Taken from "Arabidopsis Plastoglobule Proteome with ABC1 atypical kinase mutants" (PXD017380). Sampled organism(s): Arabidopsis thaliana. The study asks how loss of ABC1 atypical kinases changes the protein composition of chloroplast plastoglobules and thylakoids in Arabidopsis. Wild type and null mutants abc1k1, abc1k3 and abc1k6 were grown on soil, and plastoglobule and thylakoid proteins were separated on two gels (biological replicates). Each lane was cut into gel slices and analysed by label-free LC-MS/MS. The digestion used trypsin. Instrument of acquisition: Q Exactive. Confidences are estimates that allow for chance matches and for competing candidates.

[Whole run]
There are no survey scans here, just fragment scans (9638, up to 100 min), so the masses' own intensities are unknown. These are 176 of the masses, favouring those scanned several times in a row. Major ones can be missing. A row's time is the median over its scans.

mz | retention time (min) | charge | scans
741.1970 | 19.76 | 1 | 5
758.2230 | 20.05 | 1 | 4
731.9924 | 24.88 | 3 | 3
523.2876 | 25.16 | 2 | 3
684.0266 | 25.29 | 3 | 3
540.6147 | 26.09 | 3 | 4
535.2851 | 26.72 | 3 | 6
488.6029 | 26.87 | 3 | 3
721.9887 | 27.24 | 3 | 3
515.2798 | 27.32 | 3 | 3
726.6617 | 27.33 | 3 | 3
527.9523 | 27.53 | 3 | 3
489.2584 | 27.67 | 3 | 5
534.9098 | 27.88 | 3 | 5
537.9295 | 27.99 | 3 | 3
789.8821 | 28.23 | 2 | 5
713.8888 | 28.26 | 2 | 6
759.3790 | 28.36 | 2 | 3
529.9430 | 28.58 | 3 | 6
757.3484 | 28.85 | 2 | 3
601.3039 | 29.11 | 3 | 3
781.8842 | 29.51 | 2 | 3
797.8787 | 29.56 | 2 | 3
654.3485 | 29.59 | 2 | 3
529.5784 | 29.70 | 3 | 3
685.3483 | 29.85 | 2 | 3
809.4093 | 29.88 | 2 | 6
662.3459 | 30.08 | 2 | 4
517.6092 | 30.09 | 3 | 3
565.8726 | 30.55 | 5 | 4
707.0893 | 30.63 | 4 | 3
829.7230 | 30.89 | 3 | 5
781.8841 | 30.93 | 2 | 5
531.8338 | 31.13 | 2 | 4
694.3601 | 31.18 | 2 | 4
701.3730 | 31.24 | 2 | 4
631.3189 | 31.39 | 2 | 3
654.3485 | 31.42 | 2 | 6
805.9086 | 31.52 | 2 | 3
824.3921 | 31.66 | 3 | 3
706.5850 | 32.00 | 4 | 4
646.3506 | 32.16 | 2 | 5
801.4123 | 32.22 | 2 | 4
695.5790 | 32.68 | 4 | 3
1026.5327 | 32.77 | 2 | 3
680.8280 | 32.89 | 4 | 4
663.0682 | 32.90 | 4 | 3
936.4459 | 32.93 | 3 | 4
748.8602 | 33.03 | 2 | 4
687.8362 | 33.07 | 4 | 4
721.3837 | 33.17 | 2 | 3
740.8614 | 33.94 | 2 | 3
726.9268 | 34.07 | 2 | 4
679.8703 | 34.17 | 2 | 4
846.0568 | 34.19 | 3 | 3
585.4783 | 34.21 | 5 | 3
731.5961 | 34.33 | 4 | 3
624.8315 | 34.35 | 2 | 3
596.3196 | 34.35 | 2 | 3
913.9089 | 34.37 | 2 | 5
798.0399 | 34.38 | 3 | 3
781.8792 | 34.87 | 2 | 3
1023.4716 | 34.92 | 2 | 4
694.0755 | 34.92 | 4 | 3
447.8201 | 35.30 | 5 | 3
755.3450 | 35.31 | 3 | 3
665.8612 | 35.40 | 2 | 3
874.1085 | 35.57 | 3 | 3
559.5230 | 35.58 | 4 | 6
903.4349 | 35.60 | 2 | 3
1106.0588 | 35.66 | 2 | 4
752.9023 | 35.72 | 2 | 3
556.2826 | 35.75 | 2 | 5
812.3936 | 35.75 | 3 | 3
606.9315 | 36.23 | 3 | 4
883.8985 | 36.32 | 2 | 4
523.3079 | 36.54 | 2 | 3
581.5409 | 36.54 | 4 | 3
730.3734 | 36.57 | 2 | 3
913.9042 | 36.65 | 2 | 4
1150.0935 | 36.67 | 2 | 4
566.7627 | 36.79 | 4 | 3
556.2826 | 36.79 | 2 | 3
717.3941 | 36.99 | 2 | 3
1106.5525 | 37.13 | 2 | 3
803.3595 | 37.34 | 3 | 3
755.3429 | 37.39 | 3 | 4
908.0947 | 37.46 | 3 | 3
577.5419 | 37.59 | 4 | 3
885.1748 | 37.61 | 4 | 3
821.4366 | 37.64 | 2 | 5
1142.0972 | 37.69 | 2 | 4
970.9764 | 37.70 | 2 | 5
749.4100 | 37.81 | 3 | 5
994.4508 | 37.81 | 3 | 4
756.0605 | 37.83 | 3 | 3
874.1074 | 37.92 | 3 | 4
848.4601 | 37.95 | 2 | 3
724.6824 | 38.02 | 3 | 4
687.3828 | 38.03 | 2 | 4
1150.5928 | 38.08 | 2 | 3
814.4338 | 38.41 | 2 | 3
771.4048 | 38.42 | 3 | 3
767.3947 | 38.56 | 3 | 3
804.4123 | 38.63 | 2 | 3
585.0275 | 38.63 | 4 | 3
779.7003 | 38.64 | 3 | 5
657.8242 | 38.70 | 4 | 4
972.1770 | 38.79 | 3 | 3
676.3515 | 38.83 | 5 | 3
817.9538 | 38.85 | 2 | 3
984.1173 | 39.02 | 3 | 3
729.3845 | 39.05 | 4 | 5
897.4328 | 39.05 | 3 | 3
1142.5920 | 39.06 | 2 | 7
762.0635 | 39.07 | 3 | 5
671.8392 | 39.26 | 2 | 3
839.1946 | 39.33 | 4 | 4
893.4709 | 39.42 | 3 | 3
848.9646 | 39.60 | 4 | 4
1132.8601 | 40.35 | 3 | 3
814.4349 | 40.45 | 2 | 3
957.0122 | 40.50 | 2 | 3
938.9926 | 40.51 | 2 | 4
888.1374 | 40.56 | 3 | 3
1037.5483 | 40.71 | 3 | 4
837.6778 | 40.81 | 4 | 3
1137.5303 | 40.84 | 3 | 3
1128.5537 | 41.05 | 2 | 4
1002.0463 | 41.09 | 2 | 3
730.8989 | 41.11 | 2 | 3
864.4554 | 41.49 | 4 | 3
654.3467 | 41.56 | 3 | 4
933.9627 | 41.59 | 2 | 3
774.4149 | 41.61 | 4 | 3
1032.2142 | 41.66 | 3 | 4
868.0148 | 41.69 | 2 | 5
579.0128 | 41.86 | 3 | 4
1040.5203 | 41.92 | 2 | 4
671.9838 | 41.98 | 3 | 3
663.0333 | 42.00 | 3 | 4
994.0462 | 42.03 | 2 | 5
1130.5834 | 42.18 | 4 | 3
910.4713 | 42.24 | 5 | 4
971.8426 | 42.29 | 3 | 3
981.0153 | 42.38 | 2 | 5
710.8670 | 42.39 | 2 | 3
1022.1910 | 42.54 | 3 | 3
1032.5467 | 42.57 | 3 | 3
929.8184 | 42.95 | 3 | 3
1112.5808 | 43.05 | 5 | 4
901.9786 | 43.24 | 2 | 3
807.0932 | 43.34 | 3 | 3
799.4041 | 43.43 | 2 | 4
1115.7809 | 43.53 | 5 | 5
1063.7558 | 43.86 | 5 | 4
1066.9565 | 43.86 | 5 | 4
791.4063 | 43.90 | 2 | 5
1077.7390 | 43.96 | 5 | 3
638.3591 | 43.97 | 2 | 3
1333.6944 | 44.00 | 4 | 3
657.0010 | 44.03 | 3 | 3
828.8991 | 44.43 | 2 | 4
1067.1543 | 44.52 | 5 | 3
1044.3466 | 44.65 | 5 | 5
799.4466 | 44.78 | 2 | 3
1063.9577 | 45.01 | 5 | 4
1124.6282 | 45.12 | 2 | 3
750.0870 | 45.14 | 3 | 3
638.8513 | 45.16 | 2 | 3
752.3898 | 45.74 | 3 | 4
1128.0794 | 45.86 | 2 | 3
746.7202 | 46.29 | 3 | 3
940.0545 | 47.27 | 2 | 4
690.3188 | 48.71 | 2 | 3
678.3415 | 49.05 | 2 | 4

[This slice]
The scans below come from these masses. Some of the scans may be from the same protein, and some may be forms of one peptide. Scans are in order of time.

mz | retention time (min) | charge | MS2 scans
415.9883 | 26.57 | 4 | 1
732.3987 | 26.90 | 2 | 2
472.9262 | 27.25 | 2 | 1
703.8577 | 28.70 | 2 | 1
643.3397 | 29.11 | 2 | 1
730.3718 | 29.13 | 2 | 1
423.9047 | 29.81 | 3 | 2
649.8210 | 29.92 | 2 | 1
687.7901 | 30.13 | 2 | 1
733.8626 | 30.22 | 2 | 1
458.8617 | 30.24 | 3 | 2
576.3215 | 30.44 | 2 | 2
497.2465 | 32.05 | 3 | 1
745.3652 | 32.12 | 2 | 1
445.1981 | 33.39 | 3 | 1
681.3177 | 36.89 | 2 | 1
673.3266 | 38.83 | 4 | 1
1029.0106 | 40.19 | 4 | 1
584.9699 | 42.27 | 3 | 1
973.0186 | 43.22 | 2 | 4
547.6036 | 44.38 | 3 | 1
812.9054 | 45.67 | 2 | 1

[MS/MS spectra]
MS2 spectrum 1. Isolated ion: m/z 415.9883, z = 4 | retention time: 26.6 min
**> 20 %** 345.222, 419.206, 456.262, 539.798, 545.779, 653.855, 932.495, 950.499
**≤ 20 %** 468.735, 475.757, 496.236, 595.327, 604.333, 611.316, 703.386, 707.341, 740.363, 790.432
Possible sequences:
1. ALAVVEKPIEEHTPK | highly likely
Protein: Remorin (DBP, O80837)
Peak assignments: y8(2+) = 475.757, y9(2+) = 539.798, y5 = 611.316, y11(2+) = 653.855, y12(2+) = 703.386, internal PIEEHT = 707.341, y6 = 740.363, y8-H2O = 932.495, y8 = 950.499

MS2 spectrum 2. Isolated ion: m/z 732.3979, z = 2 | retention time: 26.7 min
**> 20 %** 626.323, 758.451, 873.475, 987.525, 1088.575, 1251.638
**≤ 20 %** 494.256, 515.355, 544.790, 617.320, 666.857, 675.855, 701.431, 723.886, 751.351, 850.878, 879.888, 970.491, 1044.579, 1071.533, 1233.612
Possible sequences:
1. LVYTNDGGEIVKGV | highly likely
Protein: Ferredoxin--NADP reductase, leaf isozyme 1, chloroplastic (LFNR1, Q9FKW6)
Peak assignments: y5 = 515.355, y11(2+) = 544.790, y12-H2O(2+) = 617.320, y12(2+) = 626.323, y13-H2O(2+) = 666.857, y13(2+) = 675.855, y7 = 701.431, prec-NH3(2+) = 723.886, y8 = 758.451, y9 = 873.475, y10-NH3 = 970.491, y10 = 987.525, y11-NH3 = 1071.533, y11 = 1088.575, y12-H2O = 1233.612, y12 = 1251.638

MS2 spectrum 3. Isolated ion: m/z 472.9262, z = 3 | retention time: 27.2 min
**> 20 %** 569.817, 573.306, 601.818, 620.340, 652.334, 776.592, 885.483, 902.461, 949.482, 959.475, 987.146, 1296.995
Possible sequences:
1. ITGPVGKEM[Oxidation]LMPK | less likely
2. ITGPVGKEMLM[Oxidation]PK | less likely
Localization is not certain.
Protein: Ferredoxin--NADP reductase, leaf isozyme 1, chloroplastic (LFNR1, Q9FKW6) (or a close relative), if the peptide is right
Peak assignments for the leading candidate: y11-CH4SO(2+) = 569.817, y10(2+) = 573.306, y11(2+) = 601.818, y12-CH4SO(2+) = 620.340, y12(2+) = 652.334, y8-CH4SO = 885.483, y8 = 949.482

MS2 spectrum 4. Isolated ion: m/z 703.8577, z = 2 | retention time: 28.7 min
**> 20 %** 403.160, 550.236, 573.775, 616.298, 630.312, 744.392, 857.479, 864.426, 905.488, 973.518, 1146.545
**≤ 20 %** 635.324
Possible sequences:
1. FLC[+71.0371]DLKPGDEAK | highly likely
Protein: Ferredoxin--NADP reductase, leaf isozyme 1, chloroplastic (LFNR1, Q9FKW6)
Peak assignments: b4 = 550.236, y10(2+) = 573.775, y6 = 616.298, y11(2+) = 630.312, y7 = 744.392, y8 = 857.479, y10 = 1146.545

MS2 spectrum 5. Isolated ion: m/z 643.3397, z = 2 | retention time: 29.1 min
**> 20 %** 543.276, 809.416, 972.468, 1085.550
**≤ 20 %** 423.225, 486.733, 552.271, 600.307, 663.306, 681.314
Possible sequences:
1. SLLYKEEFEK | almost certain
Protein: Ferredoxin--NADP reductase, leaf isozyme 1, chloroplastic (LFNR1, Q9FKW6)
Peak assignments: y3 = 423.225, y7(2+) = 486.733, y8(2+) = 543.276, y4 = 552.271, y5-H2O = 663.306, y5 = 681.314, y6 = 809.416, y7 = 972.468, y8 = 1085.550

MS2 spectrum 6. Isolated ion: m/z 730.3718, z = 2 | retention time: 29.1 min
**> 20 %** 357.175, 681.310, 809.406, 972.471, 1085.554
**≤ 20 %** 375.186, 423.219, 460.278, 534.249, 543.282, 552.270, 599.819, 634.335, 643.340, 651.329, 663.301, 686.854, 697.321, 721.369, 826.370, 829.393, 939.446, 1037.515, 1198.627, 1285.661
Relative to scan 5, this peptide measures about 174.06 Da heavier. The peaks in common include that scan's y3, y4, y5, y6, y7, y8 and y8(2+).
Possible sequences:
1. SSSLLYKEEFEK | almost certain
Protein: Ferredoxin--NADP reductase, leaf isozyme 1, chloroplastic (LFNR1, Q9FKW6)
Peak assignments: b4-H2O = 357.175, b4 = 375.186, y3 = 423.219, y4-H2O = 534.249, y8(2+) = 543.282, y4 = 552.270, y9(2+) = 599.819, y10-H2O(2+) = 634.335, y10(2+) = 643.340, b6 = 651.329, y5-H2O = 663.301, y5 = 681.310, y11(2+) = 686.854, prec-H2O(2+) = 721.369, y6 = 809.406, y7 = 972.471, b9 = 1037.515, y8 = 1085.554, y9 = 1198.627, y10 = 1285.661

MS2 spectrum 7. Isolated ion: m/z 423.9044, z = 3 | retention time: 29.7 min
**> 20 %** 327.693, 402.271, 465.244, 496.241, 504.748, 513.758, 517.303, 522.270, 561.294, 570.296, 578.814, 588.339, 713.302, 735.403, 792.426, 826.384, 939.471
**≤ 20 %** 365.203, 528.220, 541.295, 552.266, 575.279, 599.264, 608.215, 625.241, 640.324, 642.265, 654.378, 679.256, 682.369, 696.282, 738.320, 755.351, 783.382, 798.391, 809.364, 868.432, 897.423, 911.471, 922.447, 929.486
Possible sequences:
1. LLNHGFADAIAK | almost certain
Protein: Triose phosphate/phosphate translocator TPT, chloroplastic (TPT, Q9ZSR7)
Peak assignments: y4 = 402.271, y9(2+) = 465.244, y10-NH3(2+) = 513.758, y5 = 517.303, y10(2+) = 522.270, y11-NH3(2+) = 570.296, y11(2+) = 578.814, y6 = 588.339, a6 = 654.378, b6 = 682.369, y7 = 735.403, y8 = 792.426, b8 = 868.432, y9-H2O = 911.471, b9-NH3 = 922.447, y9 = 929.486, b9 = 939.471

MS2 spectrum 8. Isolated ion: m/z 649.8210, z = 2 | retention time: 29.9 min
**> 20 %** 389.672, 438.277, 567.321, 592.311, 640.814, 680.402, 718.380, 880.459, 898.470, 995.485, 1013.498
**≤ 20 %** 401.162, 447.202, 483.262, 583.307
Possible sequences:
1. DGIDW[Dioxidation]LEYKK | highly likely
Protein: Ferredoxin--NADP reductase, leaf isozyme 1, chloroplastic (LFNR1, Q9FKW6)
Peak assignments: b4 = 401.162, y3 = 438.277, y4 = 567.321, y9-H2O(2+) = 583.307, y9(2+) = 592.311, prec-H2O(2+) = 640.814, y5 = 680.402, y6-H2O = 880.459, y6 = 898.470, y7-H2O = 995.485, y7 = 1013.498

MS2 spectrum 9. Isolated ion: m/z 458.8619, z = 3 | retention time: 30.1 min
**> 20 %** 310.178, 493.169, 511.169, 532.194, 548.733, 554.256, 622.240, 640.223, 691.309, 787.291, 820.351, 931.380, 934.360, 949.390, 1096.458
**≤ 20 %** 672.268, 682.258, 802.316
Possible sequences:
1. MFFEEHEDYK | almost certain
Protein: Ferredoxin--NADP reductase, leaf isozyme 1, chloroplastic (LFNR1, Q9FKW6)
Peak assignments: y2 = 310.178, y8(2+) = 548.733, y4 = 554.256, y5 = 691.309, y6 = 820.351, y7-H2O = 931.380, y7 = 949.390, y8 = 1096.458

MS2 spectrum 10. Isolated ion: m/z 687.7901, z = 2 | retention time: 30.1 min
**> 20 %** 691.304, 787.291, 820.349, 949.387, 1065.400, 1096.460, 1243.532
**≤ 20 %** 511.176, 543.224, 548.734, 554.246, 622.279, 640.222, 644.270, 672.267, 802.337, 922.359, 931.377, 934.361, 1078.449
Same neutral mass as scan 9, in a different charge state and at about the same time. Recurring here: scan 9's y4, y5, y6, y7, y8 and y8(2+).
Possible sequences:
1. MFFEEHEDYK | almost certain
Protein: Ferredoxin--NADP reductase, leaf isozyme 1, chloroplastic (LFNR1, Q9FKW6)
Peak assignments: internal EHED = 511.176, internal FEEH = 543.224, y8(2+) = 548.734, y4 = 554.246, y5 = 691.304, y6-H2O = 802.337, y6 = 820.349, y7-H2O = 931.377, y7 = 949.387, b8 = 1065.400, y8-H2O = 1078.449, y8 = 1096.460, y9 = 1243.532

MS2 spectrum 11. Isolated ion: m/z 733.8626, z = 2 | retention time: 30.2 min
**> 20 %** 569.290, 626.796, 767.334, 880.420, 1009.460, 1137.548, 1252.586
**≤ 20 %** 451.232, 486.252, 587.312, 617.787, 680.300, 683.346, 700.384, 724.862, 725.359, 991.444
Possible sequences:
1. TLDKELSNDFER | almost certain
Protein: Annexin D1 (ANN1, Q9SYT0)
Peak assignments: y3 = 451.232, y9(2+) = 569.290, b5 = 587.312, y10-H2O(2+) = 617.787, y10(2+) = 626.796, y5 = 680.300, y11(2+) = 683.346, b6 = 700.384, prec-H2O(2+) = 724.862, prec-NH3(2+) = 725.359, y6 = 767.334, y7 = 880.420, y8-H2O = 991.444, y8 = 1009.460, y9 = 1137.548, y10 = 1252.586

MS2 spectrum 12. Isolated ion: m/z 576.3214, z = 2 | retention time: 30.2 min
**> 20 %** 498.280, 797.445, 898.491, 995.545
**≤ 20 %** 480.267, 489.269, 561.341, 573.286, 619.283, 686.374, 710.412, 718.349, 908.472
Possible sequences:
1. GVPTSSSLLYK | highly likely
Protein: Ferredoxin--NADP reductase, leaf isozyme 1, chloroplastic (LFNR1, Q9FKW6)
Peak assignments: y9-H2O(2+) = 489.269, y9(2+) = 498.280, y6 = 710.412, y7 = 797.445, y8 = 898.491, y9 = 995.545

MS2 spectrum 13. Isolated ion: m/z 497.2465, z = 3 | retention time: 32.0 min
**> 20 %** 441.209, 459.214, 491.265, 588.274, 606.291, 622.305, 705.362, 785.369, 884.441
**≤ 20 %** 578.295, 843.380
Possible sequences:
1. KDNTFVYMC[+71.0371]GLK | highly likely
Protein: Ferredoxin--NADP reductase, leaf isozyme 1, chloroplastic (LFNR1, Q9FKW6) (or a close relative)
Peak assignments: b4-H2O = 441.209, b4 = 459.214, y4 = 491.265, a5 = 578.295, b5-H2O = 588.274, b5 = 606.291, y5 = 622.305, b6 = 705.362, y6 = 785.369, y7 = 884.441

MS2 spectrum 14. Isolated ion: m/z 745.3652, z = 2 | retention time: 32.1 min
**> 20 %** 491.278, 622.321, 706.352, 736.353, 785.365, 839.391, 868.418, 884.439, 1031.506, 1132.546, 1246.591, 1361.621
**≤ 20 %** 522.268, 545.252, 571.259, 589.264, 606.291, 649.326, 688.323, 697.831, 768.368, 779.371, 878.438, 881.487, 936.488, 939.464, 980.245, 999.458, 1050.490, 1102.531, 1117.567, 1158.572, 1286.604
The same neutral mass as scan 13, at another charge and at about the same time. Shared peaks include scan 13's b5, y6 and y7.
Possible sequences:
1. KDNTFVYMC[+71.0371]GLK | highly likely
Protein: Ferredoxin--NADP reductase, leaf isozyme 1, chloroplastic (LFNR1, Q9FKW6) (or a close relative)
Peak assignments: b5-NH3 = 589.264, b5 = 606.291, b6-NH3 = 688.323, prec-H2O(2+) = 736.353, y6 = 785.365, b7 = 868.418, y7 = 884.439, b8 = 999.458, y8 = 1031.506, y9 = 1132.546, y10 = 1246.591, y11 = 1361.621

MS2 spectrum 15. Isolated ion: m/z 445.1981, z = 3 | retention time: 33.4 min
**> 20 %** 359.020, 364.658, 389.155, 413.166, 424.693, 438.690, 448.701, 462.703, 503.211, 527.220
Possible sequences: unidentified

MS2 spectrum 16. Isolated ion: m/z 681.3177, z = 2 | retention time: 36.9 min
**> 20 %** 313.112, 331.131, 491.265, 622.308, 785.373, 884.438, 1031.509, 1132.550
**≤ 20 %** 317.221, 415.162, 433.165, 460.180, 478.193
Compared with scan 14, the neutral mass is about 128.10 Da lighter. Shared peaks include scan 14's y6, y7, y8 and y9. Moved by the same mass: that scan's b5 to 478.193 (b4 here).
Possible sequences:
1. DNTFVYMC[+71.0371]GLK | highly likely
Protein: Ferredoxin--NADP reductase, leaf isozyme 1, chloroplastic (LFNR1, Q9FKW6) (or a close relative)
Peak assignments: b3-H2O = 313.112, y3 = 317.221, b3 = 331.131, b4-H2O = 460.180, b4 = 478.193, y4 = 491.265, y5 = 622.308, y6 = 785.373, y7 = 884.438, y8 = 1031.509, y9 = 1132.550

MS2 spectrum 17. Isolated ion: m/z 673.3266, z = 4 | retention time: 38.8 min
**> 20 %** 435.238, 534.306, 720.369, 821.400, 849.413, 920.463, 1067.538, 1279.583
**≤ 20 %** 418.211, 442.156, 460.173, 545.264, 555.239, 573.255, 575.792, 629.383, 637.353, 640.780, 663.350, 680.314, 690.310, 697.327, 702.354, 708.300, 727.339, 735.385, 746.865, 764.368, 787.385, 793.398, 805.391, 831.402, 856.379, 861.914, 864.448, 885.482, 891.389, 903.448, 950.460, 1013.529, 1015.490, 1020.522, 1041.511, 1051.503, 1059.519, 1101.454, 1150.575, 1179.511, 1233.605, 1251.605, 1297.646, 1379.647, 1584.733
Possible sequences:
1. ITGDDAPGETWHIVFTTEGEVPYR | almost certain
Protein: Ferredoxin--NADP reductase, leaf isozyme 1, chloroplastic (LFNR1, Q9FKW6)
Peak assignments: y3-NH3 = 418.211, y3 = 435.238, y4 = 534.306, b6-H2O = 555.239, b6 = 573.255, b12(2+) = 640.780, y5 = 663.350, b13(2+) = 697.327, y6-H2O = 702.354, y6 = 720.369, b8 = 727.339, b14(2+) = 746.865, y7-H2O = 831.402, y7 = 849.413, b9 = 856.379, b16-H2O(2+) = 861.914, y8 = 950.460, y9 = 1051.503, y18(2+) = 1059.519, y11 = 1297.646

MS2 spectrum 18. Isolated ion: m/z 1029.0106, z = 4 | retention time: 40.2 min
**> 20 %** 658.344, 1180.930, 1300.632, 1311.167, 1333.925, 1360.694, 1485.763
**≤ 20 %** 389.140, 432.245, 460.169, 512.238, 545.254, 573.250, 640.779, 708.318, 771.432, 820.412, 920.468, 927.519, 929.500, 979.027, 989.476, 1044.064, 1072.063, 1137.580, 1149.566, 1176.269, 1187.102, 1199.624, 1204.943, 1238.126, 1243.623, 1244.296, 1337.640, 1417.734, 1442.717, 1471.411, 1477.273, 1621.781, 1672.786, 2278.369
Possible sequences:
1. ITGDDAPGETWHIVFTTEGEVPYREGQSIGVIPEGIDK | highly likely
Protein: Ferredoxin--NADP reductase, leaf isozyme 1, chloroplastic (LFNR1, Q9FKW6)
Peak assignments: y4 = 432.245, internal PEGID = 512.238, a6 = 545.254, b6 = 573.250, b12(2+) = 640.779, y6 = 658.344, y7 = 771.432, y17-H2O(2+) = 920.468, y9 = 927.519, y17(2+) = 929.500, y18(2+) = 979.027, y20(2+) = 1072.063, y32(3+) = 1180.930, y22(2+) = 1187.102, y24(2+) = 1311.167, y25(2+) = 1360.694, y27-NH3(2+) = 1477.273, y27(2+) = 1485.763, b15-H2O = 1621.781

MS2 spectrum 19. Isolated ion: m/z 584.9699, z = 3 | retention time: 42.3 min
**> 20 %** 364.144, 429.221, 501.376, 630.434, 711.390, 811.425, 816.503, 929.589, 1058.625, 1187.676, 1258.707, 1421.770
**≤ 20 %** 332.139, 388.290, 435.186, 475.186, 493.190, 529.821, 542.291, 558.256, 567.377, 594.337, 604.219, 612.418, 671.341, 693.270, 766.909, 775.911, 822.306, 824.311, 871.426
Possible sequences:
1. MAEYAEELWELLKK | almost certain
Protein: Ferredoxin--NADP reductase, leaf isozyme 1, chloroplastic (LFNR1, Q9FKW6)
Peak assignments: y3 = 388.290, internal AEYA = 435.186, y4 = 501.376, y8(2+) = 529.821, internal EELW = 558.256, y9(2+) = 594.337, y5-H2O = 612.418, y11(2+) = 711.390, y12-H2O(2+) = 766.909, y12(2+) = 775.911, y13(2+) = 811.425, y6 = 816.503, b7 = 824.311, y7 = 929.589, y8 = 1058.625, y9 = 1187.676, y10 = 1258.707, y11 = 1421.770

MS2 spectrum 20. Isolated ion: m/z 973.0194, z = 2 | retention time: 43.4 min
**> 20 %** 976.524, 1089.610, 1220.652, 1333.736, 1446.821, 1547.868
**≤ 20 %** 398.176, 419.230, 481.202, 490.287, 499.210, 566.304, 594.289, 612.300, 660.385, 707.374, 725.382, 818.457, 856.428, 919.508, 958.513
Possible sequences:
1. DPNATIIMLGTGTGIAPFR | almost certain
Protein: Ferredoxin--NADP reductase, leaf isozyme 1, chloroplastic (LFNR1, Q9FKW6)
Peak assignments: b5-H2O = 481.202, b6-H2O = 594.289, b6 = 612.300, y6 = 660.385, b7-H2O = 707.374, b7 = 725.382, y8 = 818.457, b8 = 856.428, y9 = 919.508, y10-H2O = 958.513, y10 = 976.524, y11 = 1089.610, y12 = 1220.652, y13 = 1333.736, y14 = 1446.821, y15 = 1547.868

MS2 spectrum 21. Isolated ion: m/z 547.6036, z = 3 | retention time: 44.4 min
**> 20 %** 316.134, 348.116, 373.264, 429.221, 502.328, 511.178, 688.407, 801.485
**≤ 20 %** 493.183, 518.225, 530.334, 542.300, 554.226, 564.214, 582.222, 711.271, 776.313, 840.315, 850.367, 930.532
Possible sequences:
1. M[Oxidation]AEYAEELWELLK | almost certain
Protein: Ferredoxin--NADP reductase, leaf isozyme 1, chloroplastic (LFNR1, Q9FKW6)
Peak assignments: b3 = 348.116, b4-H2O = 493.183, y4 = 502.328, b4 = 511.178, b5-CH4SO = 518.225, internal LWEL = 542.300, a5 = 554.226, b5-H2O = 564.214, b5 = 582.222, y5 = 688.407, b6 = 711.271, b7-CH4SO = 776.313, y6 = 801.485, b7 = 840.315, y7 = 930.532

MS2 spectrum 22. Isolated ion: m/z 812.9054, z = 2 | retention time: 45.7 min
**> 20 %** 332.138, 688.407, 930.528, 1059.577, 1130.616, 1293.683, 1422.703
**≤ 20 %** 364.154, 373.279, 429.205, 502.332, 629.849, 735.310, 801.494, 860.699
Relative to scan 21, the neutral mass is about 15.99 Da lighter. Recurring here: that scan's y4, y5, y6 and y7.
Possible sequences:
1. MAEYAEELWELLK | almost certain
Protein: Ferredoxin--NADP reductase, leaf isozyme 1, chloroplastic (LFNR1, Q9FKW6)
Peak assignments: internal AEY = 364.154, y3 = 373.279, y4 = 502.332, y5 = 688.407, y6 = 801.494, y7 = 930.528, y8 = 1059.577, y9 = 1130.616, y10 = 1293.683, y11 = 1422.703

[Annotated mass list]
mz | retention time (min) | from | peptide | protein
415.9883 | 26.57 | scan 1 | ALAVVEKPIEEHTPK | DBP
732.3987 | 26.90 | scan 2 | LVYTNDGGEIVKGV | LFNR1
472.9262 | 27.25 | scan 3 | ITGPVGKEM[Oxidation]LMPK (only a guess) | LFNR1 (or a close relative), if the peptide is right
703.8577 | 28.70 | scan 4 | FLC[+71.0371]DLKPGDEAK | LFNR1
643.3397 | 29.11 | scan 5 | SLLYKEEFEK | LFNR1
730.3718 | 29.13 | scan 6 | SSSLLYKEEFEK | LFNR1
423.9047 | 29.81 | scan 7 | LLNHGFADAIAK | TPT
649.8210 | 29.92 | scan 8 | DGIDW[Dioxidation]LEYKK | LFNR1
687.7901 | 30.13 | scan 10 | MFFEEHEDYK | LFNR1
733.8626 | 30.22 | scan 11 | TLDKELSNDFER | ANN1
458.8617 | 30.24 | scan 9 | MFFEEHEDYK | LFNR1
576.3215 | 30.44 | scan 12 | GVPTSSSLLYK | LFNR1
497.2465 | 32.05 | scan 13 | KDNTFVYMC[+71.0371]GLK | LFNR1 (or a close relative)
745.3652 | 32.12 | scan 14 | KDNTFVYMC[+71.0371]GLK | LFNR1 (or a close relative)
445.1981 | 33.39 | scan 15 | unknown | -
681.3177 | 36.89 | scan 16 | DNTFVYMC[+71.0371]GLK | LFNR1 (or a close relative)
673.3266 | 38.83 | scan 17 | ITGDDAPGETWHIVFTTEGEVPYR | LFNR1
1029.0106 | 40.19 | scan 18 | ITGDDAPGETWHIVFTTEGEVPYREGQSIGVIPEGIDK | LFNR1
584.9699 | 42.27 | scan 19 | MAEYAEELWELLKK | LFNR1
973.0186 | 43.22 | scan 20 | DPNATIIMLGTGTGIAPFR | LFNR1
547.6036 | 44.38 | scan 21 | M[Oxidation]AEYAEELWELLK | LFNR1
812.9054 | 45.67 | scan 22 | MAEYAEELWELLK | LFNR1

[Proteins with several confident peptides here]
- Scans 2, 4, 5, 6, 8, 9, 10, 12, 13, 14, 16, 17, 18, 19, 20, 21 and 22: 14 peptides of Ferredoxin--NADP reductase, leaf isozyme 1, chloroplastic (LFNR1, Q9FKW6). These scans cover residues 94-131, 164-177, 181-192, 206-224, 230-239, 249-264, 297-321 and 338-347 of its 360 residues. 2 of the peptides could also come from a close relative. Scan 3 may belong here too.